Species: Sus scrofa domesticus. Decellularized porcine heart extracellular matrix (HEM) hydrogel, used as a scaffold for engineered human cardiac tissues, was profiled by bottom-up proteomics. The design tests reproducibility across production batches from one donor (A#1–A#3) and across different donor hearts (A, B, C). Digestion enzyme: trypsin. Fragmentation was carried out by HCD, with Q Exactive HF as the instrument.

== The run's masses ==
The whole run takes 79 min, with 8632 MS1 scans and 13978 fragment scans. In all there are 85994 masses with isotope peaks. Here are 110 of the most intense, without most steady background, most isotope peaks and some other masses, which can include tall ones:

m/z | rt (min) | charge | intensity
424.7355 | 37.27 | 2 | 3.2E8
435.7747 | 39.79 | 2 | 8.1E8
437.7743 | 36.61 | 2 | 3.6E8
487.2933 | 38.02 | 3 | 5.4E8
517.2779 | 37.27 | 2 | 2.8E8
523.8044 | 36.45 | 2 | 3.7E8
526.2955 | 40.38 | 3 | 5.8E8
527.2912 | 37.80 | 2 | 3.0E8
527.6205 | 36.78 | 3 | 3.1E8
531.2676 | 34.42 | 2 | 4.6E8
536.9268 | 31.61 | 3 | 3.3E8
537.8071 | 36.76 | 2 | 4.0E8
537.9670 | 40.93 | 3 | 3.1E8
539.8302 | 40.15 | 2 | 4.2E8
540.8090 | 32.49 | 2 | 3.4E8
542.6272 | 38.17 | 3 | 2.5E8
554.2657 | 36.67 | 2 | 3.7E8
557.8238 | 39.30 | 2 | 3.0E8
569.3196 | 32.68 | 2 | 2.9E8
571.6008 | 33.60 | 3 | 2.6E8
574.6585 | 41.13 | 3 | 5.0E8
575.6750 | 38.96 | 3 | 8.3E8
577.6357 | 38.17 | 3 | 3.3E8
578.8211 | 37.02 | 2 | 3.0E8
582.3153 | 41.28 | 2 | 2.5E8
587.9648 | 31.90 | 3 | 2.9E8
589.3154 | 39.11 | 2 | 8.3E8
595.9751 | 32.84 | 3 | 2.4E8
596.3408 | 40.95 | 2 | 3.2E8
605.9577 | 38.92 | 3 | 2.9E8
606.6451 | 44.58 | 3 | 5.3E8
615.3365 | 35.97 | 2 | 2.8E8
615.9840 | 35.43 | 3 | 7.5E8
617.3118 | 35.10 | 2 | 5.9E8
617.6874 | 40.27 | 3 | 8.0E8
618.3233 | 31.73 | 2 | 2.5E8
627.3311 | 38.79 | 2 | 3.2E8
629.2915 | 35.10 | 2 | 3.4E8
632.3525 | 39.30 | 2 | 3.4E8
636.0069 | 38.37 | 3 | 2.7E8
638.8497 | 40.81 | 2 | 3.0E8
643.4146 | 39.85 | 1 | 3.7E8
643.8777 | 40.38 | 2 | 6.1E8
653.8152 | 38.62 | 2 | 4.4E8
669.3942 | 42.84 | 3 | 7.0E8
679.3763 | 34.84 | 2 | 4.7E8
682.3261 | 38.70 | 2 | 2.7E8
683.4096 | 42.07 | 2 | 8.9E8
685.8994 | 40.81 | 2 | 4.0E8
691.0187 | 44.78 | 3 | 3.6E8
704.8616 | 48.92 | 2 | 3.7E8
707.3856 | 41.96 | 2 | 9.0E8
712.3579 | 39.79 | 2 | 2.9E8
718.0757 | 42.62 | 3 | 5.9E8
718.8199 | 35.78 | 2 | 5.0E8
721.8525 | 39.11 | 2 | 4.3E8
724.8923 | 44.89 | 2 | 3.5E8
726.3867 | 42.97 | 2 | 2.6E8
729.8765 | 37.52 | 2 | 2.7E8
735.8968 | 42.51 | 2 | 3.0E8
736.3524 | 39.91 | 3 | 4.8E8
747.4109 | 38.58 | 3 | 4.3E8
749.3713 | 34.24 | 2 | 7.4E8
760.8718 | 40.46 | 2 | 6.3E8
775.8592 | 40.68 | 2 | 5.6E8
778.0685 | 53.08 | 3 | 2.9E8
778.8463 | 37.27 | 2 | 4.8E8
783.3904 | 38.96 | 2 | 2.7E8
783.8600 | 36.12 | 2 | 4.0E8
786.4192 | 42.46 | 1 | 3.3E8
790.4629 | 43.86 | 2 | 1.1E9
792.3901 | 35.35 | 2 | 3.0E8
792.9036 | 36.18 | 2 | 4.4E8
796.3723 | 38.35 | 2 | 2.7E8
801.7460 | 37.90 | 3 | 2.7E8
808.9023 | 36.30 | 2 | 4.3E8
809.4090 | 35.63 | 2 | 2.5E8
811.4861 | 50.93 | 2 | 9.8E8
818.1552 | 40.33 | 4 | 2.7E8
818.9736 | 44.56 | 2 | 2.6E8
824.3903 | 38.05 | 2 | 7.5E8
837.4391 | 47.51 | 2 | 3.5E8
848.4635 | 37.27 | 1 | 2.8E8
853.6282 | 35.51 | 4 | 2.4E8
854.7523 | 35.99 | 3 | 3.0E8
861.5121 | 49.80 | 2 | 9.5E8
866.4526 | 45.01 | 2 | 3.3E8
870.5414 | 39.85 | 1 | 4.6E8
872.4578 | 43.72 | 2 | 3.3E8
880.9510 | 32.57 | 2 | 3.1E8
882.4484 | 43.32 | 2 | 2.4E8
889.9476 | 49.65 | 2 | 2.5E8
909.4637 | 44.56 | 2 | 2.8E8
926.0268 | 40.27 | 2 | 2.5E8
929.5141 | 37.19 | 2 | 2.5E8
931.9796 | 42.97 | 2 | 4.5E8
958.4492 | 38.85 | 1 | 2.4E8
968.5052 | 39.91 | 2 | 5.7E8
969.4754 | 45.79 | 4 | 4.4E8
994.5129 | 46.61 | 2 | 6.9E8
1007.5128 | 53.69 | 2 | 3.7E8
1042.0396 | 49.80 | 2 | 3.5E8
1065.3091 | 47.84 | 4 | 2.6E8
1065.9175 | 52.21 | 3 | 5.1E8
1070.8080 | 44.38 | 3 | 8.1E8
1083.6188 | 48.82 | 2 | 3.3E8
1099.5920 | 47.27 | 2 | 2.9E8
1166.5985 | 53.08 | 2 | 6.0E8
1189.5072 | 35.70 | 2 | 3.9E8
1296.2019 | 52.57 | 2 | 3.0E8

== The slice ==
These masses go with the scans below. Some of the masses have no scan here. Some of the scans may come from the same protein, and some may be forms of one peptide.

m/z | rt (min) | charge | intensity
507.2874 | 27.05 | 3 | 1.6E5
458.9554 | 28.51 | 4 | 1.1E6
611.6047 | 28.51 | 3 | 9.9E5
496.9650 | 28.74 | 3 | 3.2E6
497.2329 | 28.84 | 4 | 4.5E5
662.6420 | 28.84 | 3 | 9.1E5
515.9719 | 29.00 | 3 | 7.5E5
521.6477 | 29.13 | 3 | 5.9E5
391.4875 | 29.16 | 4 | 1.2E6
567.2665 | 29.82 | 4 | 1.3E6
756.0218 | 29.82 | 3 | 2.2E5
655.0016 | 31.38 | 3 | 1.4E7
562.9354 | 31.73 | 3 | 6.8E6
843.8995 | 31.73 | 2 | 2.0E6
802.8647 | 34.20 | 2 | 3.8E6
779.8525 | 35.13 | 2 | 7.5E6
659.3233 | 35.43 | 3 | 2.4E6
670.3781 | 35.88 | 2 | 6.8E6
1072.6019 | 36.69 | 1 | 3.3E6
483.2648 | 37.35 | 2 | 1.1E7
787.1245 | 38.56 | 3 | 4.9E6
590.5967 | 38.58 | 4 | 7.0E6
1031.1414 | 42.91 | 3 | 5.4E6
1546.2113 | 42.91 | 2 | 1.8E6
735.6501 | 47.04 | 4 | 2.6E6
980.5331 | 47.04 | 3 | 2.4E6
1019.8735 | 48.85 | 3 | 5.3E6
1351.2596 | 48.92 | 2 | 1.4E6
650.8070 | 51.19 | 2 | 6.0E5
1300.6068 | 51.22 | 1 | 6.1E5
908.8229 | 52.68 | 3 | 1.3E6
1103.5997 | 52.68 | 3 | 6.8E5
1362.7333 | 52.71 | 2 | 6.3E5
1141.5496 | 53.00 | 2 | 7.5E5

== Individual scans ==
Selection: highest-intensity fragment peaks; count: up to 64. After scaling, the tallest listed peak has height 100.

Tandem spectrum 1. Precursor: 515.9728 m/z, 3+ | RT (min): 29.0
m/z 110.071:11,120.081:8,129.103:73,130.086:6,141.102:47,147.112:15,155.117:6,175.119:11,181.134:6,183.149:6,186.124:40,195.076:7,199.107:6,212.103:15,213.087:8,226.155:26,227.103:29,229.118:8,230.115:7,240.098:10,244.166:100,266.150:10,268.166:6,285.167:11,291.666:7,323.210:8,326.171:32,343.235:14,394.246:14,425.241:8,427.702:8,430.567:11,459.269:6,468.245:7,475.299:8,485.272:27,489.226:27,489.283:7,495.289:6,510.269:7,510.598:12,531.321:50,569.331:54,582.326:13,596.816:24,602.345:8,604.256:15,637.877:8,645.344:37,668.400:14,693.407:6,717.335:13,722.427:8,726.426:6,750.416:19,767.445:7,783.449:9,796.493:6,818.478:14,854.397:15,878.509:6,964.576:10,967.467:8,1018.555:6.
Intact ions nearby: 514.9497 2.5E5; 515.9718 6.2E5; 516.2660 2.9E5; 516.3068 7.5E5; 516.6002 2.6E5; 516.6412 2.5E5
Best candidate: [+57.0215]-KVEAPPAKVPEVPK
Match confidence: 0.60
Other candidates: K[+57.0215]VEAPPAKVPEVPK (0.25)
Localization is not certain.
From: Titin (A0A480SN35)
Interpreted peaks (top candidate): y2 = 244.166, y1-H2O = 129.103, y5 = 569.331, y10++ = 531.321, b1 = 186.124, int. VPE = 326.171, int. PE = 227.103, b4 = 485.272, y2-H2O = 226.155, b7 = 750.416, y1 = 147.112, y6 = 668.400, int. PPAK = 394.246, y3 = 343.235, b5 = 582.326, y5++ = 285.167, int. APP = 266.150, y9 = 964.576, int. VPEV = 425.241, int. VE = 229.118, b11++ = 602.345, b5++ = 291.666, b4-NH3 = 468.245, y1-NH3 = 130.086, y7 = 796.493, b3-NH3++ = 199.107, b8 = 878.509, b2-NH3 = 268.166

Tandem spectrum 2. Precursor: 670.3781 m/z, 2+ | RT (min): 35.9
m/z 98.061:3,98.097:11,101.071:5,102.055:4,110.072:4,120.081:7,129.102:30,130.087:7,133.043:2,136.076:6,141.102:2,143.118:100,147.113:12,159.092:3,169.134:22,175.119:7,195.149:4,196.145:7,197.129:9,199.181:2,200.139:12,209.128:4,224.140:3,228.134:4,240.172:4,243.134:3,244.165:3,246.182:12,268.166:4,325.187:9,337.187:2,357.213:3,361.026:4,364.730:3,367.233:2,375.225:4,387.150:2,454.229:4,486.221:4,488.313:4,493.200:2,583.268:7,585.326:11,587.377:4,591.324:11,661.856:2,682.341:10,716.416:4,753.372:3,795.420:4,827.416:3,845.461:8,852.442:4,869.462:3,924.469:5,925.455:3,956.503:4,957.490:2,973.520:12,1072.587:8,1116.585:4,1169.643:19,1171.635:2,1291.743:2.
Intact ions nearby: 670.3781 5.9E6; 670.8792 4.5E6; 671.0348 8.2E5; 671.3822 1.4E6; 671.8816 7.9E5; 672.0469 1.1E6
Best candidate: [+57.0215]-IPVQEEVIEVK
Match confidence: 0.85
Other candidates: none found
From: Titin (A0A480SN35)
Interpreted peaks: a1 = 143.118, y1-H2O = 129.102, int. PV-CO = 169.134, y10 = 1169.643, y8 = 973.520, int. VQ-CO = 200.139, y2 = 246.182, y1 = 147.113, y10++ = 585.326, int. PVQEEV = 682.341, int. PVQ = 325.187, int. PV = 197.129, y7 = 845.461, y9 = 1072.587, y1-NH3 = 130.087, int. PVQEE = 583.268, Q immonium = 101.071, int. VQ = 228.134, E immonium = 102.055, a2 = 240.172, b2 = 268.166, b7 = 852.442, y8-NH3 = 956.503, y4 = 488.313, y6 = 716.416, int. PVQE = 454.229, y5 = 587.377, int. VQEE = 486.221, y3 = 375.225, y3-H2O = 357.213, b6 = 753.372, int. IE = 243.134, b3 = 367.233, int. QEE = 387.150

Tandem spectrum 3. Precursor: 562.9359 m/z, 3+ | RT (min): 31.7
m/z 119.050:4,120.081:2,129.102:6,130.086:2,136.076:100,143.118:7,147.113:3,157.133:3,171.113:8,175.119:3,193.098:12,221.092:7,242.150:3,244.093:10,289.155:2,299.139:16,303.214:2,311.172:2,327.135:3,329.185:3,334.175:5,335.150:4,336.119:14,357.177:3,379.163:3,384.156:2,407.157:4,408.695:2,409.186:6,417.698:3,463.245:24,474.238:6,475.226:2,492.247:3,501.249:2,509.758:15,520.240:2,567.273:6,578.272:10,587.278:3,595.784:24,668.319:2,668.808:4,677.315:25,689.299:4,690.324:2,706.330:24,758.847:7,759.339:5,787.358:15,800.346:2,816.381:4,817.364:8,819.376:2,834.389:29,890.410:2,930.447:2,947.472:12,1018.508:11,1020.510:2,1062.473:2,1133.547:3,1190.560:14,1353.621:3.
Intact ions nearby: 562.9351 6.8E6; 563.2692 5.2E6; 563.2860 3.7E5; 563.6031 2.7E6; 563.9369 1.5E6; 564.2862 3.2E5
Best candidate: LGYYGDALQQDC[+57.0215]RK
Match confidence: 0.99
Other candidates: none found
From: Laminin subunit beta-1 (A0A8D1QYF3)
Interpreted peaks: Y immonium = 136.076, y6 = 834.389, y11++ = 677.315, y3 = 463.245, y5 = 706.330, y10++ = 595.784, int. YY-CO = 299.139, y13++ = 787.358, y8++ = 509.758, y10 = 1190.560, int. YGD = 336.119, y7 = 947.472, int. GY-CO = 193.098, y8 = 1018.508, y4 = 578.272, int. QD = 244.093, b2 = 171.113, y6-NH3 = 817.364, a2 = 143.118, y12++ = 758.847, int. GY = 221.092, y9++ = 567.273, y6-NH3++ = 409.186, y1-H2O = 129.102, y7++ = 474.238, b3 = 334.175, y5-NH3 = 689.299, int. YGDA = 407.157, y11-NH3++ = 668.808, y6-H2O = 816.381, y11 = 1353.621, int. GDAL = 357.177, int. YY = 327.135, y9 = 1133.547, y1 = 147.113, y6++ = 417.698, int. LQ = 242.150, int. GYY = 384.156, y6-H2O++ = 408.695, y2 = 303.214, y7-NH3 = 930.447, y1-NH3 = 130.086, y8-NH3++ = 501.249

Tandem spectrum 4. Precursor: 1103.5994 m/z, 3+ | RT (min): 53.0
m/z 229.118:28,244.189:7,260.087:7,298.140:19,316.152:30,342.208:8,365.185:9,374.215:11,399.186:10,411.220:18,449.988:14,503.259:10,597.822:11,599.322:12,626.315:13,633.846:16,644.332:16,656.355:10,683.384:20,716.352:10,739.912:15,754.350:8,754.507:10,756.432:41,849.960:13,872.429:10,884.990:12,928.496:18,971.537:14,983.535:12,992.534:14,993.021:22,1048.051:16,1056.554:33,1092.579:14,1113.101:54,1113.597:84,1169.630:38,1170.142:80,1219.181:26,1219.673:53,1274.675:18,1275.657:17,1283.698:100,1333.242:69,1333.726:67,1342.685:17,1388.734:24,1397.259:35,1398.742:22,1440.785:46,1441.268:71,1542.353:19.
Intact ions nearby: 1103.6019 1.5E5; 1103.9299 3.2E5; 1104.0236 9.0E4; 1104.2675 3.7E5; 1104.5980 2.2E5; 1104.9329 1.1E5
Best candidate: VESLSQVEVILQQSAADIARAELLLEEAQR
Match confidence: 0.99
Other candidates: none found
From: Laminin subunit beta-1 (A0A8D1QYF3)
Interpreted peaks: y23++ = 1283.698, y20++ M+1 = 1113.597, y24++ = 1333.242, y20++ = 1113.101, y22++ M+1 = 1219.673, y26++ = 1440.785, y13++ = 756.432, b22++ = 1169.630, y25++ = 1397.259, y19++ = 1056.554, b3 = 316.152, b2 = 229.118, y22++ = 1219.181, y25-NH3++ = 1388.734, b3-H2O = 298.140, b4-H2O = 411.220, y17++ = 928.496, y23-H2O++ = 1274.675, y19-NH3++ = 1048.051, b6 = 644.332, y8 = 971.537, y18++ = 992.534, b6-H2O = 626.315, y18-H2O++ = 983.535, y16++ = 884.990, y3 = 374.215, y4 = 503.259, b8 = 872.429

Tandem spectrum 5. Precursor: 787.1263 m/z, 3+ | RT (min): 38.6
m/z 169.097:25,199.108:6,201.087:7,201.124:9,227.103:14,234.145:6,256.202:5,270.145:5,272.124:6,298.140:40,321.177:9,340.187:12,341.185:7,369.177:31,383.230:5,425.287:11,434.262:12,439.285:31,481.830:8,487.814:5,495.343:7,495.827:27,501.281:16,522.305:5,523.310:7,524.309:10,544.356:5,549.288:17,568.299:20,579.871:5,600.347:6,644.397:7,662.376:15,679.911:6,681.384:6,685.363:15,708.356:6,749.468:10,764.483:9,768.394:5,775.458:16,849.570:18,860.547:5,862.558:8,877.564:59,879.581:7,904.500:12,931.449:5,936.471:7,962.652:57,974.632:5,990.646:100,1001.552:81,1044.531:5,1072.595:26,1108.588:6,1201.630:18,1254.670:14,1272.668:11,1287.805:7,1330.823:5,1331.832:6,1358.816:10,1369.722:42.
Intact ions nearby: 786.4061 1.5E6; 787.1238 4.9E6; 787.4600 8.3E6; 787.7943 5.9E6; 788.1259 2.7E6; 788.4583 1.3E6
Best candidate: KPLRPTALIPAEAPEIIDISSK
Match confidence: 0.99
Other candidates: none found
From: Titin (A0A480SN35)
Interpreted peaks: b9 = 990.646, y9 = 1001.552, b8 = 877.564, a9 = 962.652, y13 = 1369.722, int. PAE = 298.140, int. PAEA = 369.177, b8++ = 439.285, b9++ = 495.827, y10 = 1072.595, int. PA = 169.097, int. PEIID = 568.299, a8 = 849.570, y11 = 1201.630, y5 = 549.288, y7 = 775.458, y9++ = 501.281, y13++ = 685.363, y6 = 662.376, int. PE = 227.103, y12-H2O = 1254.670, y8 = 904.500, y4 = 434.262, int. PEI = 340.187, y12 = 1272.668, b13 = 1358.816, y3 = 321.177, int. IS = 201.124, b7 = 764.483, b12++ = 644.397, b4 = 495.343, int. AE = 201.087, b13++ = 679.911, int. PT = 199.108, int. PEIIDI = 681.384, int. AEA = 272.124, y2 = 234.145, a13 M+1 = 1331.832, b10++ = 544.356, a13 = 1330.823, int. PTA = 270.145, b11++ = 579.871, int. PTAL = 383.230

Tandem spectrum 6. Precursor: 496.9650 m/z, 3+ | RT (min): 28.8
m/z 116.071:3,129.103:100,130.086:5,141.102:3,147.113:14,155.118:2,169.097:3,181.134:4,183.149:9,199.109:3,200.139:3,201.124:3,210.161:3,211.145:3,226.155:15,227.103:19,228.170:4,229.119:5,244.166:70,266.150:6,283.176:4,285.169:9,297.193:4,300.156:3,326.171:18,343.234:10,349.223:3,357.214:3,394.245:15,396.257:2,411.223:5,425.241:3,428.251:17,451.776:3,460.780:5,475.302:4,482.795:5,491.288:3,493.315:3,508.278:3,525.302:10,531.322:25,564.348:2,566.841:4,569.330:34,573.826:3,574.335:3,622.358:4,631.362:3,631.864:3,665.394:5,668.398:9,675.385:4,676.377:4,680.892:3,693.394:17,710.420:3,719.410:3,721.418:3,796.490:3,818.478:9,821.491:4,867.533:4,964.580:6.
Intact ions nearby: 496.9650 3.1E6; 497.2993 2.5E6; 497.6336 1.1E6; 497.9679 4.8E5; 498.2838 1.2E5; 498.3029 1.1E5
Best candidate: KVEAPPAKVPEVPK
Match confidence: 0.99
Other candidates: none found
From: Titin (A0A480SN35)
Interpreted peaks: y1-H2O = 129.103, y2 = 244.166, y5 = 569.330, y10++ = 531.322, int. PE = 227.103, int. VPE = 326.171, b4 = 428.251, b7 = 693.394, int. PPAK = 394.245, y2-H2O = 226.155, y1 = 147.113, y3 = 343.234, b5 = 525.302, y6 = 668.398, y5++ = 285.169, int. APP = 266.150, y9 = 964.580, int. VE = 229.119, b9++ = 460.780, y1-NH3 = 130.086, b4-NH3 = 411.223, y9++ = 482.795, a7 = 665.394, b7-H2O = 675.385, b6 = 622.358, b8 = 821.491, y11++ = 566.841, y8 = 867.533, b2 = 228.170, int. PAK = 297.193, int. PE-CO = 199.109, b9-H2O++ = 451.776, int. AP = 169.097, b2-NH3 = 211.145, y7 = 796.490, precursor-NH3+++ = 491.288, int. AK = 200.139, int. PPAKV = 493.315, int. AP-CO = 141.102, b3 = 357.214, int. VEA = 300.156, b11++ = 573.826, b2-H2O = 210.161, b5-NH3 = 508.278, y12++ M+1 = 631.864, y13++ = 680.892, int. VPEV = 425.241, int. VE-CO = 201.124, y12++ = 631.362

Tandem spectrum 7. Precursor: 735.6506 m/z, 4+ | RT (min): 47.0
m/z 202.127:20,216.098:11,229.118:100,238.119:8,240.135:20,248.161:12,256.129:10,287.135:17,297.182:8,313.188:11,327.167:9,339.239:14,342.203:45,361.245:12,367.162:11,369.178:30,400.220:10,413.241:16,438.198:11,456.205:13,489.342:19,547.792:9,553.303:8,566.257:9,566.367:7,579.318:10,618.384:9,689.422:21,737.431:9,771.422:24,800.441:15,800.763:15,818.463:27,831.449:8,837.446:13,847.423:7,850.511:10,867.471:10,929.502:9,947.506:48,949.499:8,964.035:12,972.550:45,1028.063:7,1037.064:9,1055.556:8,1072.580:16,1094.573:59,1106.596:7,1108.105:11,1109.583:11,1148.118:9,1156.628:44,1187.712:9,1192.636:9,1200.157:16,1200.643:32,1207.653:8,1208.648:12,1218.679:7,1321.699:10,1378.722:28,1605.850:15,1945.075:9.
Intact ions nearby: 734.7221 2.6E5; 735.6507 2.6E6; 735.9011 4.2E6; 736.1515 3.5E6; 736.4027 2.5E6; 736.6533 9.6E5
Best candidate: DILAQSPAAEPLKNIGNLFEEAEKLTK
Match confidence: 0.99
Other candidates: none found
From: Laminin subunit beta-1 (A0A8D1QYF3)
Interpreted peaks: b2 = 229.118, y9 = 1094.573, y8 = 947.506, y17++ = 972.550, b3 = 342.203, y21++ = 1156.628, int. PAAE = 369.178, y12 = 1378.722, y7 = 818.463, y21+++ = 771.422, y6 = 689.422, int. PAA = 240.135, y4 = 489.342, int. AQS = 287.135, y22++ = 1200.157, b4 = 413.241, y19++ = 1072.580, y22+++ = 800.441, y14 = 1605.850, int. PLK = 339.239, y17-NH3++ = 964.035, y3 = 361.245, y2 = 248.161, y10 M+1 = 1208.648, int. QS = 216.098, int. LAQ = 313.188, y20++ = 1108.105, int. SPA = 256.129, y11 = 1321.699, int. PAAEPL = 579.318, int. LAQS = 400.220, int. SPAA = 327.167, y5 = 618.384, y9++ = 547.792, y18++ = 1037.064, y8-H2O = 929.502, y21-NH3++ = 1148.118, y10 = 1207.653, int. SPA-H2O = 238.119, int. PLKNI = 566.367, y18-H2O++ = 1028.063

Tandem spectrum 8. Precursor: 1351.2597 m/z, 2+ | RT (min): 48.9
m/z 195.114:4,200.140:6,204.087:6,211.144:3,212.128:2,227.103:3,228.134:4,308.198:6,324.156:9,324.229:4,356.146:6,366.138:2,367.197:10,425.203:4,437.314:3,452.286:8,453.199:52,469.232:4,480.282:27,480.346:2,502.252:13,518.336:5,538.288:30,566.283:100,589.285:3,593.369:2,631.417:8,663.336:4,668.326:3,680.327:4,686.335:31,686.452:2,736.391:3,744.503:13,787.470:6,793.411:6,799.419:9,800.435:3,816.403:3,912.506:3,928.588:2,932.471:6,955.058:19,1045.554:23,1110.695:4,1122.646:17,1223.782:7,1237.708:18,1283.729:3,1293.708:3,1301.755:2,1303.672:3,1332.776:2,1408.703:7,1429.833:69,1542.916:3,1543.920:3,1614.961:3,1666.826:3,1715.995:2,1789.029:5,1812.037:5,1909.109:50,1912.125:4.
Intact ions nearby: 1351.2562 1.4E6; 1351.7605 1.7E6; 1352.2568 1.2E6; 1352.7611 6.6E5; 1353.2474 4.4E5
Best candidate: [+57.0215]-AVPPEEIPPTAIPPIPLLLPSPEEK
Match confidence: 0.70
Other candidates: none found
From: Titin (A0A480SN35), if the peptide is right
Interpreted peaks: int. PPEEI = 566.283, y13 = 1429.833, int. PPEE = 453.199, y18 = 1909.109, y6 = 686.335, int. PPTAI = 480.282, y18++ = 955.058, y23++ = 1237.708, y10 = 1122.646, y4 = 502.252, int. PPTA = 367.197, int. PPE = 324.156, y7 = 799.419, int. PPIPLL = 631.417, a2 = 200.140, int. PEE = 356.146, b7 = 793.411, int. IPP = 308.198, int. PPIPL = 518.336, b6 = 680.327, b2 = 228.134, int. PPEEIP = 663.336, int. IPL = 324.229, int. PEEI = 469.232, y14 M+1 = 1543.920, y5 = 589.285, y8 = 912.506, int. IPLL = 437.314, y6-H2O = 668.326, y14 = 1542.916, y12 = 1332.776

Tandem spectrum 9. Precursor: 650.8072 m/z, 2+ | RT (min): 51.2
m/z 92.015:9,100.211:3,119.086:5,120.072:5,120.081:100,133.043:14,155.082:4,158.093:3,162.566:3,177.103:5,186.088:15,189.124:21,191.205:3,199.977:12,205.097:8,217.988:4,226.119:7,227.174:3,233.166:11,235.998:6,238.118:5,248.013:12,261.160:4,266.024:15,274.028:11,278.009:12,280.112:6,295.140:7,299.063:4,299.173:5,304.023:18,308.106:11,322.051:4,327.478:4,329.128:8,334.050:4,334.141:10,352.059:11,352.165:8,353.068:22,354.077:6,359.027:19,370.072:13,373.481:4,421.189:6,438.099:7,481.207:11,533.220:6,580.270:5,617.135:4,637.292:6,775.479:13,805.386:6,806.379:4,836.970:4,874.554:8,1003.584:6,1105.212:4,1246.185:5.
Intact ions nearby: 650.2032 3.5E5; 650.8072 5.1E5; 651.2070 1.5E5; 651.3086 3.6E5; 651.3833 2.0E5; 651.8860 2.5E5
Best candidate: FGFEVGPAC[+57.0215]FLG
Match confidence: 0.99
Other candidates: none found
From: Fibrillar collagen NC1 domain-containing protein (A0A8D1RWC2)
Interpreted peaks: F immonium = 120.081, y2 = 189.124, C(cam) immonium = 133.043, b4 = 481.207, int. GFE = 334.141, b2 = 205.097, int. PAC[+57.0215] = 329.128, b3 = 352.165, int. GPA = 226.119, b8 = 805.386, b6 = 637.292, int. C[+57.0215]FL = 421.189, b5 = 580.270, a2 = 177.103

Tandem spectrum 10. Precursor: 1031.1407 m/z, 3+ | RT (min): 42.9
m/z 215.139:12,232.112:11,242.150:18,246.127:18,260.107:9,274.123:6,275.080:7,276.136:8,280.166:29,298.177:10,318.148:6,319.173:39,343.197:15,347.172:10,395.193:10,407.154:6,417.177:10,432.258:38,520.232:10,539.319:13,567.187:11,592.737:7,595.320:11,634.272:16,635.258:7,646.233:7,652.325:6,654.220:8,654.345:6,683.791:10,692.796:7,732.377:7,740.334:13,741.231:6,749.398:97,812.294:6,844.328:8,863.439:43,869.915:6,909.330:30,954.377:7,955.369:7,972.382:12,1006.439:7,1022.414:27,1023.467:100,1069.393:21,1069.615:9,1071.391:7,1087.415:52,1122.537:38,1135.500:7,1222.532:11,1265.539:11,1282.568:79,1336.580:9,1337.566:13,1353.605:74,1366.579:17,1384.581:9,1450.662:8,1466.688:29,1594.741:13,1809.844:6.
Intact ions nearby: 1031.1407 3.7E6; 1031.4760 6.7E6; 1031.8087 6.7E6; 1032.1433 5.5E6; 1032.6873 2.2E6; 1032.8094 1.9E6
Best candidate: QFASSC[+57.0215]YQDPVTLQLAC[+57.0215]VC[+57.0215]NPGYIGSR
Match confidence: 0.99
Other candidates: none found
From: Laminin subunit beta-1 (A0A8D1QYF3)
Interpreted peaks: y9 = 1023.467, y7 = 749.398, y11 = 1282.568, y12 = 1353.605, b9 = 1087.415, y8 = 863.439, y3 = 319.173, y4 = 432.258, y10 = 1122.537, int. PVT-H2O = 280.166, y13 = 1466.688, b9-H2O = 1069.393, int. LQ = 242.150, b12-H2O = 1366.579, int. TLQ = 343.197, y14 = 1594.741, int. PVTLQ = 539.319, int. TL = 215.139, b8 = 972.382, b11-H2O = 1265.539, int. C[+57.0215]YQD = 567.187, y5 = 595.320, int. C[+57.0215]V-CO = 232.112, b4-NH3 = 417.177, b3 = 347.172, int. PVT = 298.177, b12 = 1384.581, int. C[+57.0215]V = 260.107, y12-NH3 = 1336.580, b7 = 844.328, b2 = 276.136, int. C[+57.0215]N = 275.080, b8-NH3 = 955.369, b8-H2O = 954.377, y9-NH3 = 1006.439, int. YQD = 407.154, b16 = 1809.844
Further peaks fit a co-eluting peptide: C[+57.0215]IC[+57.0215]NSGYEVDSTGKNC[+57.0215]VDINEC[+57.0215]VLNSLLC[+57.0215]DNGQC[+57.0215]R [z=4] - b2 = 274.123, y4 = 520.232, y5 = 634.272, y7 = 909.330, y8 = 1022.414, y9 = 1135.500, y10 = 1222.532

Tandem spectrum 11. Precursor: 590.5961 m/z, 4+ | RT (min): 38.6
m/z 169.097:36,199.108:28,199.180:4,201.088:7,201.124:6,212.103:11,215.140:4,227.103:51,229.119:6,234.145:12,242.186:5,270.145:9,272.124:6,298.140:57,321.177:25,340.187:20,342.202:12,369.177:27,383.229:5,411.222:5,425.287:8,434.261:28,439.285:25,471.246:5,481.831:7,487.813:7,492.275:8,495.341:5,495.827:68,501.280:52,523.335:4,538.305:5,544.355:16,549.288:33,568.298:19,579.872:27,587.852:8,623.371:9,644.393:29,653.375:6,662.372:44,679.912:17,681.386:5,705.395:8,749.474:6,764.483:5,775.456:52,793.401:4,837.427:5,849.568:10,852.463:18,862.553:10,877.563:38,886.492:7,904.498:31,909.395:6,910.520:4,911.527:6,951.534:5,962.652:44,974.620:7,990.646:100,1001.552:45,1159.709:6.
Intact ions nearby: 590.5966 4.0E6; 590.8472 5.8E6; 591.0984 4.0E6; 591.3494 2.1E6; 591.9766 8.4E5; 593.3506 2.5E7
Same neutral mass as scan 5, at another charge and at about the same time. Shared peaks include scan 5's y3, y4, y5, y6, y7, y8, y9 and y9++.
Best candidate: KPLRPTALIPAEAPEIIDISSK
Match confidence: 0.99
Other candidates: none found
From: Titin (A0A480SN35)
Interpreted peaks: b9 = 990.646, b9++ = 495.827, int. PAE = 298.140, y7 = 775.456, y9++ = 501.280, int. PE = 227.103, y9 = 1001.552, y6 = 662.372, a9 = 962.652, b8 = 877.563, int. PA = 169.097, y5 = 549.288, y8 = 904.498, b12++ = 644.393, y4 = 434.261, int. PT = 199.108, b11++ = 579.872, int. PAEA = 369.177, y3 = 321.177, b8++ = 439.285, int. PEI = 340.187, int. PEIID = 568.298, b13++ = 679.912, b10++ = 544.355, int. IID = 342.202, y2 = 234.145, a8 = 849.568, int. PTA = 270.145, y9-H2O++ = 492.275, y8-H2O = 886.492, int. AE = 201.088, int. ID = 229.119, int. IS = 201.124, int. AEA = 272.124, int. EIID = 471.246, int. PTAL = 383.229, b7 = 764.483, int. IPAE = 411.222, b4 = 495.341, int. PEIIDI = 681.386

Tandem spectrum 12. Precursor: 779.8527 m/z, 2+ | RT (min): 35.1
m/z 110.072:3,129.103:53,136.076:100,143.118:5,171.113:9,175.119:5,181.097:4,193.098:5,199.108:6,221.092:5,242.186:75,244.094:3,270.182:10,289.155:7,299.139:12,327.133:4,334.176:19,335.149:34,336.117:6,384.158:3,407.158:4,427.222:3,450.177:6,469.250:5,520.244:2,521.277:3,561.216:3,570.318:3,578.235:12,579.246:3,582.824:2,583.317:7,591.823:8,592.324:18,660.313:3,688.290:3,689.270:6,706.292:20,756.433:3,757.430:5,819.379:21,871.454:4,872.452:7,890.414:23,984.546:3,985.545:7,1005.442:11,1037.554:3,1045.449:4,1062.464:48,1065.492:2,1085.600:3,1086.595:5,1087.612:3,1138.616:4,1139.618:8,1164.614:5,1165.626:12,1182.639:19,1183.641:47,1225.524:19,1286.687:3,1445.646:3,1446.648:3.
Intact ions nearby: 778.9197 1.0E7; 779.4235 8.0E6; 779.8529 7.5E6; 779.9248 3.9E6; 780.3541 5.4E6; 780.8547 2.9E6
Compared with scan 3, the neutral mass is about 128.10 Da lighter. Shared peaks include scan 3's b2 and b3. Shifted by that mass: that scan's y2 to 175.119 (y1 here), y3 to 335.149 (y2 here), y4 to 450.177 (y3 here), y5 to 578.235 (y4 here), y6 to 706.292 (y5 here).
Best candidate: LGYYGDALQQDC[+57.0215]R
Match confidence: 0.99
Other candidates: none found
From: Laminin subunit beta-1 (A0A8D1QYF3)
Interpreted peaks: Y immonium = 136.076, y9 = 1062.464, y2 = 335.149, y7 = 890.414, y6 = 819.379, y5 = 706.292, y10 = 1225.524, b3 = 334.176, y4 = 578.235, int. YY-CO = 299.139, y8 = 1005.442, b2 = 171.113, y3 = 450.177, int. YGD = 336.117, y5-NH3 = 689.270, int. GY-CO = 193.098, int. GY = 221.092, a2 = 143.118, y1 = 175.119, int. YY = 327.133, int. YGDA = 407.158, y5-H2O = 688.290, int. QD = 244.094, int. GYY = 384.158

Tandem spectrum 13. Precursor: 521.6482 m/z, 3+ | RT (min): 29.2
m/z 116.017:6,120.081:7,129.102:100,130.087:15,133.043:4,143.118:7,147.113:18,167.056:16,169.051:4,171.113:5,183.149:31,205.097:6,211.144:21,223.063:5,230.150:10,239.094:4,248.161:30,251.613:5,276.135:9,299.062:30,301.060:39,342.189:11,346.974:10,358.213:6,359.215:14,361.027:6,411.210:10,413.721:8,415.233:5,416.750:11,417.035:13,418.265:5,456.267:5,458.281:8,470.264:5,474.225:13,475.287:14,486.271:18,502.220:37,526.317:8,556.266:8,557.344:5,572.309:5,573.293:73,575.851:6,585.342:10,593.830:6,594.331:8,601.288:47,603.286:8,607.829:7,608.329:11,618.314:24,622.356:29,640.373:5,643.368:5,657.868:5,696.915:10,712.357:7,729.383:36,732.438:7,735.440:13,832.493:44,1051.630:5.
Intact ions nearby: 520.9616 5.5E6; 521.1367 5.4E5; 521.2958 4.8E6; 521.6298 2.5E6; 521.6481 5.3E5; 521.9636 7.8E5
Best candidate: VAIEVPKREPPVTK
Match confidence: 0.90
Other candidates: none found
From: Titin (A0A480SN35)
Interpreted peaks: y1-H2O = 129.102, y2 = 248.161, y1 = 147.113, y1-NH3 = 130.087, y2-H2O = 230.150, y12++ = 696.915, y9++ = 526.317, y13++ = 732.438, a2 = 143.118, y10++ = 575.851, b2 = 171.113, y11++ = 640.373, y9 = 1051.630
Further peaks fit a co-eluting peptide: RGQC[+57.0215]VKPLFGAVTK [z=3] - b3 = 342.189, y4 = 418.265, y5 = 475.287, b4 = 502.220, b5 = 601.288, y6 = 622.356, b6 = 729.383, y7 = 735.440, y8 = 832.493

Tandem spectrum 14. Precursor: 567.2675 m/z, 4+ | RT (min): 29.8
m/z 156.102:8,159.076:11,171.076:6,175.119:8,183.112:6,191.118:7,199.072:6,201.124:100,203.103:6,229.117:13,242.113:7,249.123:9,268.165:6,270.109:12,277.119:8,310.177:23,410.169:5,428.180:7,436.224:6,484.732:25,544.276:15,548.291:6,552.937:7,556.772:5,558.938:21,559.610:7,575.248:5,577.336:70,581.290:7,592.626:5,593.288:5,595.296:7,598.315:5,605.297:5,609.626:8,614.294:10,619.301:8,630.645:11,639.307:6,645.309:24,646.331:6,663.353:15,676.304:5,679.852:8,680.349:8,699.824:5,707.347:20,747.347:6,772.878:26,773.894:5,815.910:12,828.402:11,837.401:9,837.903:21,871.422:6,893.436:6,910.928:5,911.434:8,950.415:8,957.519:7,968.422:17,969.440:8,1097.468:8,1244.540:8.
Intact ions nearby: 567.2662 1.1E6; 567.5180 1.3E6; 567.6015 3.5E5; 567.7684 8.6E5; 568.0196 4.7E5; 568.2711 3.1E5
Best candidate: GTESAFEGEYTHHKDPGIYK
Match confidence: 0.90
Other candidates: none found
From: Methionine sulfoxide reductase B3 (MSRB3, A0A4X1W5B1)
Interpreted peaks: y5 = 577.336, y13++ = 772.878, y2 = 310.177, b3-H2O = 270.109, y14-H2O++ = 828.402, b2 = 159.076, y14++ = 837.401, y11++ M+1 = 680.349, y11++ = 679.852, y15++ M+1 = 911.434, b5-H2O = 428.180, y8 = 957.519, int. PGI = 268.165, b6-H2O = 575.248, y15++ = 910.928, y10++ = 598.315

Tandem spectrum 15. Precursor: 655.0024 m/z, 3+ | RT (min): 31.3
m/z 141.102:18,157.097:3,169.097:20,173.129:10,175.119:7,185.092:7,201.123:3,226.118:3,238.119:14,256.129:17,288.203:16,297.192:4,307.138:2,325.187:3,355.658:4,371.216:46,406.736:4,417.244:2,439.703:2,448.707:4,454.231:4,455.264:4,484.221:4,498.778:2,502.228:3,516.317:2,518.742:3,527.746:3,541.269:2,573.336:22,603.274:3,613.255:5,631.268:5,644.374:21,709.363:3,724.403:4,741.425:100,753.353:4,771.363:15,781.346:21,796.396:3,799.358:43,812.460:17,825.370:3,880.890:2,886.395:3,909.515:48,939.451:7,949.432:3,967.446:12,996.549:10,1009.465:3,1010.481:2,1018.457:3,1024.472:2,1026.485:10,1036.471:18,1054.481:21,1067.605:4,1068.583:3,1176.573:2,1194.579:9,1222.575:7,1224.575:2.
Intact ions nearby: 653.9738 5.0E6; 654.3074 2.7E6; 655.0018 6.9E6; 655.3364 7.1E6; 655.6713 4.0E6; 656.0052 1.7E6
Best candidate: EESREPAPASPAPAGVEIR
Match confidence: 0.99
Other candidates: none found
From: Dihydropyrimidinase-related protein 3 (A0A480J4N5)
Interpreted peaks: y7 = 741.425, y9 = 909.515, y7++ = 371.216, b7 = 799.358, y5 = 573.336, y6 = 644.374, b7-H2O = 781.346, b10 = 1054.481, int. PA = 169.097, int. PA-CO = 141.102, b10-H2O = 1036.471, int. PAS = 256.129, y8 = 812.460, y2 = 288.203, a7 = 771.363, int. PAS-H2O = 238.119, b9 = 967.446, a10 = 1026.485, y10 = 996.549, a12 = 1194.579, int. SP = 185.092, a9 = 939.451, b12 = 1222.575, y1 = 175.119, b5 = 631.268, b5-H2O = 613.255, b6-H2O++ = 355.658, int. PAGVE = 454.231, y9++ = 455.264, y7-NH3 = 724.403, y8++ = 406.736, b9++ = 484.221, b8++ = 448.707, int. PAG = 226.118, b10-H2O++ = 518.742, b9-H2O = 949.432, b12-NH3++ = 603.274, int. GV = 157.097, b4 = 502.228, int. PAGV = 325.187, b10++ = 527.746, b8-H2O++ = 439.703, y3 = 417.244, y4 = 516.317, y10++ = 498.778

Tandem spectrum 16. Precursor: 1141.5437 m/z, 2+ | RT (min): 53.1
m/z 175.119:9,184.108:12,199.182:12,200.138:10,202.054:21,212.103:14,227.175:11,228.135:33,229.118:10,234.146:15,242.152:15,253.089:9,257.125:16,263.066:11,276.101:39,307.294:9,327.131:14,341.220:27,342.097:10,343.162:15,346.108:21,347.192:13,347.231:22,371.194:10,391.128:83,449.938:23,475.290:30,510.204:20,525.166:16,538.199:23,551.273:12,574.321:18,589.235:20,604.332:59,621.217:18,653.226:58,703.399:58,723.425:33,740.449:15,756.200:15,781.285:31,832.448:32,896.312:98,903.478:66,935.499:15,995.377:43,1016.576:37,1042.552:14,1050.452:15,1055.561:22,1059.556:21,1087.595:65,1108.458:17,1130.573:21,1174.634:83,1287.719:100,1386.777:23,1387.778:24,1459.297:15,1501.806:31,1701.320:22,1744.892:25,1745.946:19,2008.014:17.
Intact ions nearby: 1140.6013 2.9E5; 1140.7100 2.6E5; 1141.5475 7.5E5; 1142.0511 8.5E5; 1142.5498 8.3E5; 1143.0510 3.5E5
Best candidate: [+57.0215]-AM[+15.9949]DFDQDVLSALAEVEQLSK
Match confidence: 0.90
Other candidates: none found
From: Laminin subunit beta-1 (A0A8D1QYF3)
Interpreted peaks: y12 = 1287.719, b7 = 896.312, y11 = 1174.634, b3 = 391.128, y8 = 903.478, y10 = 1087.595, y5 = 604.332, b5 = 653.226, y6 = 703.399, b8 = 995.377, b2 = 276.101, y9 = 1016.576, y7 = 832.448, y14 = 1501.806, b6 = 781.285, y4 = 475.290, y16 = 1744.892, y13 M+1 = 1387.778, b4 = 538.199, y13 = 1386.777, y3 = 347.231, a4 = 510.204, b9 = 1108.458, int. M[+15.9949]DFD = 525.166, y2 = 234.146, int. QDV = 343.162, int. QL = 242.152, b3-CH4SO = 327.131, b2-CH4SO = 212.103, int. EQL = 371.194, int. EV = 229.118

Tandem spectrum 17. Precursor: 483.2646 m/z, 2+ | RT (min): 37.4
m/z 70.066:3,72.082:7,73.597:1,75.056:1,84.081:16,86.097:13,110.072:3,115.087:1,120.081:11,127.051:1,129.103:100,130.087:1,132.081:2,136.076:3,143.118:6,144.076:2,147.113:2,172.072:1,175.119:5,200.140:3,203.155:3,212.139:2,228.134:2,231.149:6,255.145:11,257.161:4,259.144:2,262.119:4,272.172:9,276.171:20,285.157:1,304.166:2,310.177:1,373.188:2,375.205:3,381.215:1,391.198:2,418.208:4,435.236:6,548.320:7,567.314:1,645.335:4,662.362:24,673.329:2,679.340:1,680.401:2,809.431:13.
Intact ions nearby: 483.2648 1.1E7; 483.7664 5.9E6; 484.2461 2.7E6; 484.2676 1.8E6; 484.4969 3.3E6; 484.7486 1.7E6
Best candidate: [+43.0058]-IFNLYPR
Match confidence: 0.90
Other candidates: none found
From: Dihydropyrimidinase-related protein 3 (A0A480J4N5)
Interpreted peaks: a1 = 129.103, y5 = 662.362, a2 = 276.171, y6 = 809.431, L/I immonium = 86.097, F immonium = 120.081, y2-NH3 = 255.145, y2 = 272.172, y4 = 548.320, y3 = 435.236, y1 = 175.119, b3 = 418.208, y5-NH3 = 645.335, int. FN = 262.119, P immonium = 70.066, Y immonium = 136.076, int. FNL = 375.205, int. NL-CO = 200.140, int. NL = 228.134, b2 = 304.166, int. NLY = 391.198

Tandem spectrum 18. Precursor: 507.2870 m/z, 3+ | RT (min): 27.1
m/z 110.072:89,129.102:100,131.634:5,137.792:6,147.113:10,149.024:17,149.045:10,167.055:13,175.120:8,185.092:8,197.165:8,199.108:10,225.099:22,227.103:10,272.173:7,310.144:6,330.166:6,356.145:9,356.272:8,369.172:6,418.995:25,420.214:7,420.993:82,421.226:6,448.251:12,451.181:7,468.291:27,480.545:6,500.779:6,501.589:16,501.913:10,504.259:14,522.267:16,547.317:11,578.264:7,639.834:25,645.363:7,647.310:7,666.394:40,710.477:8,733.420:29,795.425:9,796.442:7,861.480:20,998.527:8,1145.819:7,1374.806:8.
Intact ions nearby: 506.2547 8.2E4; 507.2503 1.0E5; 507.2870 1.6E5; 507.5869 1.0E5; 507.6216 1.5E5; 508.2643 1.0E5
Best candidate: KIPEEKEPTPVPR
Match confidence: 0.90
Other candidates: none found
From: Titin (A0A480SN35)
Interpreted peaks: y6 = 666.394, y4 = 468.291, y11++ = 639.834, y7 = 795.425, y1 = 175.120, y2 = 272.173
Further peaks fit a co-eluting peptide: HSPSIHQSVVSVSR [z=3] - b2 = 225.099, y4 = 448.251, b5 = 522.267, y5 = 547.317, y7 = 733.420, y8 = 861.480

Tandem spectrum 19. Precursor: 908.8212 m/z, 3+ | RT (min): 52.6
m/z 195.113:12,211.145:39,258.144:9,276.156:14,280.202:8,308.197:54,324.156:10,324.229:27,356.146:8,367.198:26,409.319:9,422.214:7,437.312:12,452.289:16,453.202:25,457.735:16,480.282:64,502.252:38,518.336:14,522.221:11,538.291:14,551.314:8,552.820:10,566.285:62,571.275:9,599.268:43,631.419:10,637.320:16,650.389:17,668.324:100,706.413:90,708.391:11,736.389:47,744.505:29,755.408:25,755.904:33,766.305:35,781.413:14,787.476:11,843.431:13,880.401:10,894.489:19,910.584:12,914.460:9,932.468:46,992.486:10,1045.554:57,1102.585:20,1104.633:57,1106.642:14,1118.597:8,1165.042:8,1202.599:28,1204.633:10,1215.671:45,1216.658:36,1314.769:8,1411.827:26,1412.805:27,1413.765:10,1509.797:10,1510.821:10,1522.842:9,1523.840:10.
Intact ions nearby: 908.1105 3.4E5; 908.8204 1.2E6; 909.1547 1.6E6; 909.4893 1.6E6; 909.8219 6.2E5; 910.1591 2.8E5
Best candidate: AVPPEEIPPTAIPPIPLLLPS[+79.9663]PEEK
Match confidence: 0.90
Other candidates: none found
From: Titin (A0A480SN35)
Interpreted peaks: y6-H3PO4 = 668.324, y13-H3PO4++ = 706.413, int. PPTAI = 480.282, int. PPEEI = 566.285, y10-H3PO4 = 1104.633, int. IPP = 308.197, b7 = 736.389, b12 = 1215.671, int. IP = 211.145, y4 = 502.252, y6 = 766.305, y13++ M+1 = 755.904, y10 = 1202.599, int. IPL = 324.229, int. PPTA = 367.198, y13-H3PO4 = 1411.827, y13++ = 755.408, int. PPEE = 453.202, b11 = 1102.585, y8-H3PO4 = 894.489, y2 = 276.156, y7-H3PO4 = 781.413, int. PPIPL = 518.336, int. PP = 195.113, int. IPLL = 437.312, a7 = 708.391, y10-H3PO4++ = 552.820, y13 = 1509.797, y8 = 992.486, b15 M+1 = 1523.840, int. PPE = 324.156, int. PPIPLL = 631.419, y5-H3PO4 = 571.275, y2-H2O = 258.144, b15 = 1522.842, int. PEE = 356.146, y12-H3PO4 = 1314.769

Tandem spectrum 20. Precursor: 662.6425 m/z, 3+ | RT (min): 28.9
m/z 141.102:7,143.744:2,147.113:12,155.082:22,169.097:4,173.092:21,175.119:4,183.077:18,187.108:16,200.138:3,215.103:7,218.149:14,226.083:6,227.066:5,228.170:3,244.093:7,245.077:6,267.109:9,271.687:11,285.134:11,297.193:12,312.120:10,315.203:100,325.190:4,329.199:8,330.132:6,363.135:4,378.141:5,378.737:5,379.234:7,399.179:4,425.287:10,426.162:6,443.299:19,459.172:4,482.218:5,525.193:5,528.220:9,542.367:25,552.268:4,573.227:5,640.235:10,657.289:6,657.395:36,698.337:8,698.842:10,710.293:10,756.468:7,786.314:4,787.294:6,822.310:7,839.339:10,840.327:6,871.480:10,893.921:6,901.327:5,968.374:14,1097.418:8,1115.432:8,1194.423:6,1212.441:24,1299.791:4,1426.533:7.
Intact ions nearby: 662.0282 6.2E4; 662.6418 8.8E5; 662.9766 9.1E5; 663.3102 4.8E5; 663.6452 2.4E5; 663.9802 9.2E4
Best candidate: EAENFHEEEDVDVKPAK
Match confidence: 0.99
Other candidates: none found
From: Nexilin (NEXN, A0A4X1UPZ9)
Interpreted peaks: y3 = 315.203, y6 = 657.395, y5 = 542.367, b10-H2O = 1212.441, a2 = 173.092, y4 = 443.299, b2-H2O = 183.077, int. DV-CO = 187.108, y2 = 218.149, b8-H2O = 968.374, y3-H2O = 297.193, y1 = 147.113, y5++ = 271.687, int. FH = 285.134, y12++ M+1 = 698.842, y8 = 871.480, b7-H2O = 839.339, b3-H2O = 312.120, b6-H2O = 710.293, y4-H2O = 425.287, int. HE = 267.109, int. ENFH = 528.220, y6++ = 329.199, y12++ = 698.337, b9 = 1115.432, b9-H2O = 1097.418, int. PA-CO = 141.102, int. EN = 244.093, int. DV = 215.103, y7 = 756.468, b12-H2O = 1426.533, b7-NH3 = 840.327, b3 = 330.132, int. EN-H2O = 226.083, int. ED = 245.077, b4-H2O = 426.162, y7++ = 378.737, int. ED-H2O = 227.066, b5-H2O = 573.227, int. HEEE = 525.193, int. EDVD = 459.172, int. NFH = 399.179, int. PA = 169.097, int. VK = 228.170, y2-H2O = 200.138

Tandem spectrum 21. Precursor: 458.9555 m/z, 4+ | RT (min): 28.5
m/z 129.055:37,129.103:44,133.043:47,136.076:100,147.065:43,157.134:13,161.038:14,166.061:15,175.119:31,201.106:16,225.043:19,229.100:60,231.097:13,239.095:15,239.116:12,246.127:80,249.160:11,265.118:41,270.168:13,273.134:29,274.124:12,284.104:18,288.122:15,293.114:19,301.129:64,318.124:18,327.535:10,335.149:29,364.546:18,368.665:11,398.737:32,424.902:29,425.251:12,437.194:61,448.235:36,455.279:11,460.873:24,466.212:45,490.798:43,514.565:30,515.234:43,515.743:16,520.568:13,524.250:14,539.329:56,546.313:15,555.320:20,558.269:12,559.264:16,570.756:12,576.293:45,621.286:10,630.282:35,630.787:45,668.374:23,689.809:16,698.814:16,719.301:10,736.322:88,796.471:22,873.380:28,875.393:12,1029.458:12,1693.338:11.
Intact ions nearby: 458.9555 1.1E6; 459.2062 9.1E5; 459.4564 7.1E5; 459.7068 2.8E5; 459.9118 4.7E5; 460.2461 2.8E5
Best candidate: C[+57.0215]LYHTEGVHC[+57.0215]QLC[+57.0215]R
Match confidence: 0.99
Other candidates: none found
From: Laminin subunit beta-1 (A0A8D1QYF3)
Interpreted peaks: Y immonium = 136.076, y5 = 736.322, a2 = 246.127, int. YH = 301.129, b3 = 437.194, a1 = 133.043, y11+++ = 466.212, y4 = 576.293, y10++ M+1 = 630.787, y8++ = 515.234, y3 = 448.235, y10++ = 630.282, y1 = 175.119, int. YH-CO = 273.134, y2 = 335.149, y6 = 873.380, y2-NH3 = 318.124, y4-NH3 = 559.264, y11-H2O++ = 689.809, y11++ = 698.814, int. TEG = 288.122, int. TE = 231.097, y12+++ = 520.568, y8 = 1029.458, y9-H2O++ = 570.756, int. HT = 239.116, b2 = 274.124, y13+++ = 558.269, y5++ = 368.665, y10-H2O++ = 621.286, y5-NH3 = 719.301

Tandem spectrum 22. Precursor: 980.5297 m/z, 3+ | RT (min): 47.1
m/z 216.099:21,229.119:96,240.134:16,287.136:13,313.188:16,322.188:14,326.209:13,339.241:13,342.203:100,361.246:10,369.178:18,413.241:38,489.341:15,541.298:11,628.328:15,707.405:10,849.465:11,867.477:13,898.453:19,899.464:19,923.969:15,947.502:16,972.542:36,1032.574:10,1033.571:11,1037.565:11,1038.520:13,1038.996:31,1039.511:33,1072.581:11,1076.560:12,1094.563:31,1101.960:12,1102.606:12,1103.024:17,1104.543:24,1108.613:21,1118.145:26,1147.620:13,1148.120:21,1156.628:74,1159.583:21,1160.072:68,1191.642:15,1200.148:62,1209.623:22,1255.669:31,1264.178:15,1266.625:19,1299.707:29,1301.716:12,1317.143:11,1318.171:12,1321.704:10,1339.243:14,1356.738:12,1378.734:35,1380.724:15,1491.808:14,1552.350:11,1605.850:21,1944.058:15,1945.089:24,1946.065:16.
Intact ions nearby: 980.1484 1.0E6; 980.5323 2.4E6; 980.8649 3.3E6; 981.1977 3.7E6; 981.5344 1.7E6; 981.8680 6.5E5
Same neutral mass as scan 7, at another charge and at about the same time. Recurring here: that scan's y9, y11, y12, y14, y17++, y19++, y21++ and y22++.
Best candidate: DILAQSPAAEPLKNIGNLFEEAEKLTK
Match confidence: 0.99
Other candidates: none found
From: Laminin subunit beta-1 (A0A8D1QYF3)
Interpreted peaks: b3 = 342.203, b2 = 229.119, y21++ = 1156.628, y22++ = 1200.148, b4 = 413.241, y17++ = 972.542, y12 = 1378.734, y9 = 1094.563, y23-NH3++ = 1255.669, y24++ = 1299.707, y14 = 1605.850, int. QS = 216.099, y21-NH3++ = 1148.120, int. PAAE = 369.178, int. LAQ = 313.188, y8 = 947.502, int. PAA = 240.134, y22-NH3++ = 1191.642, y4 = 489.341, b6 = 628.328, y17 = 1944.058, y23++ = 1264.178, y13 = 1491.808, int. PLK = 339.241, int. AQS = 287.136, y15++ = 867.477, y21-H2O++ = 1147.620, y9-H2O = 1076.560, b5 = 541.298, y19++ = 1072.581, y3 = 361.246, y11 = 1321.704

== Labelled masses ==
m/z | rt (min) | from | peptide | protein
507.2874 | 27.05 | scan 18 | KIPEEKEPTPVPR | Titin (A0A480SN35)
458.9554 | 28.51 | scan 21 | C[+57.0215]LYHTEGVHC[+57.0215]QLC[+57.0215]R | Laminin subunit beta-1 (A0A8D1QYF3)
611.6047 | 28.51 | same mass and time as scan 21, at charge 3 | C[+57.0215]LYHTEGVHC[+57.0215]QLC[+57.0215]R | Laminin subunit beta-1 (A0A8D1QYF3)
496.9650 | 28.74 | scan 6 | KVEAPPAKVPEVPK | Titin (A0A480SN35)
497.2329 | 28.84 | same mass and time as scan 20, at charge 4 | EAENFHEEEDVDVKPAK | NEXN
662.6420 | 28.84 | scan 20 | EAENFHEEEDVDVKPAK | NEXN
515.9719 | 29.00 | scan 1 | [+57.0215]-KVEAPPAKVPEVPK (site uncertain) | Titin (A0A480SN35)
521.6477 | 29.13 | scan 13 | VAIEVPKREPPVTK | Titin (A0A480SN35)
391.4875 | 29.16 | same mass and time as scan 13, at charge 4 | VAIEVPKREPPVTK | Titin (A0A480SN35)
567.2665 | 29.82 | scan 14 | GTESAFEGEYTHHKDPGIYK | MSRB3
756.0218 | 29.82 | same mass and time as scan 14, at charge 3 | GTESAFEGEYTHHKDPGIYK | MSRB3
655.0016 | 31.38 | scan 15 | EESREPAPASPAPAGVEIR | Dihydropyrimidinase-related protein 3 (A0A480J4N5)
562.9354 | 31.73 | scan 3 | LGYYGDALQQDC[+57.0215]RK | Laminin subunit beta-1 (A0A8D1QYF3)
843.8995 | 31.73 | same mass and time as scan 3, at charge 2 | LGYYGDALQQDC[+57.0215]RK | Laminin subunit beta-1 (A0A8D1QYF3)
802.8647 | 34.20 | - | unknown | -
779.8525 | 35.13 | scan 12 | LGYYGDALQQDC[+57.0215]R | Laminin subunit beta-1 (A0A8D1QYF3)
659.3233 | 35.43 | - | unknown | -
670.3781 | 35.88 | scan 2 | [+57.0215]-IPVQEEVIEVK | Titin (A0A480SN35)
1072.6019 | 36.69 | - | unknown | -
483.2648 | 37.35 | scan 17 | [+43.0058]-IFNLYPR | Dihydropyrimidinase-related protein 3 (A0A480J4N5)
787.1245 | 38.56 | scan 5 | KPLRPTALIPAEAPEIIDISSK | Titin (A0A480SN35)
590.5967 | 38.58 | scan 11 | KPLRPTALIPAEAPEIIDISSK | Titin (A0A480SN35)
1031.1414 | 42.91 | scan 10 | QFASSC[+57.0215]YQDPVTLQLAC[+57.0215]VC[+57.0215]NPGYIGSR | Laminin subunit beta-1 (A0A8D1QYF3)
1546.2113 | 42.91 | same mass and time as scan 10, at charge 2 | QFASSC[+57.0215]YQDPVTLQLAC[+57.0215]VC[+57.0215]NPGYIGSR | Laminin subunit beta-1 (A0A8D1QYF3)
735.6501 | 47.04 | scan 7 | DILAQSPAAEPLKNIGNLFEEAEKLTK | Laminin subunit beta-1 (A0A8D1QYF3)
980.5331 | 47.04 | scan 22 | DILAQSPAAEPLKNIGNLFEEAEKLTK | Laminin subunit beta-1 (A0A8D1QYF3)
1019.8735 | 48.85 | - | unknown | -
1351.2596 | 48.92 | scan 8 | [+57.0215]-AVPPEEIPPTAIPPIPLLLPSPEEK (uncertain) | Titin (A0A480SN35), if the peptide is right
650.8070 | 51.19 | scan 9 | FGFEVGPAC[+57.0215]FLG | Fibrillar collagen NC1 domain-containing protein (A0A8D1RWC2)
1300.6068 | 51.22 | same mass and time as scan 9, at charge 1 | FGFEVGPAC[+57.0215]FLG | Fibrillar collagen NC1 domain-containing protein (A0A8D1RWC2)
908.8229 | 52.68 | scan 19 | AVPPEEIPPTAIPPIPLLLPS[+79.9663]PEEK | Titin (A0A480SN35)
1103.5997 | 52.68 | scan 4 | VESLSQVEVILQQSAADIARAELLLEEAQR | Laminin subunit beta-1 (A0A8D1QYF3)
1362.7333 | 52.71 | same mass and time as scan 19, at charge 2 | AVPPEEIPPTAIPPIPLLLPS[+79.9663]PEEK | Titin (A0A480SN35)
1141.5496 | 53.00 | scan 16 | [+57.0215]-AM[+15.9949]DFDQDVLSALAEVEQLSK | Laminin subunit beta-1 (A0A8D1QYF3)

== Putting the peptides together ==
- Scans 1, 2, 5, 6, 11, 13, 18 and 19: 6 peptides of Titin (A0A480SN35). These scans cover residues 4418-4442, 4480-4501, 4689-4699, 5041-5054, 5199-5212 and 5242-5254 of its 28113 residues. Scan 8 may belong here too.
- Scans 3, 4, 7, 10, 12, 16, 21 and 22: 7 peptides of Laminin subunit beta-1 (A0A8D1QYF3). These scans cover residues 1022-1048, 1094-1121, 1326-1352, 1538-1557 and 1645-1674 of its 1848 residues.
- Scans 15 and 17: 2 peptides of Dihydropyrimidinase-related protein 3 (A0A480J4N5). These scans cover residues 93-111 and 505-511 of its 684 residues.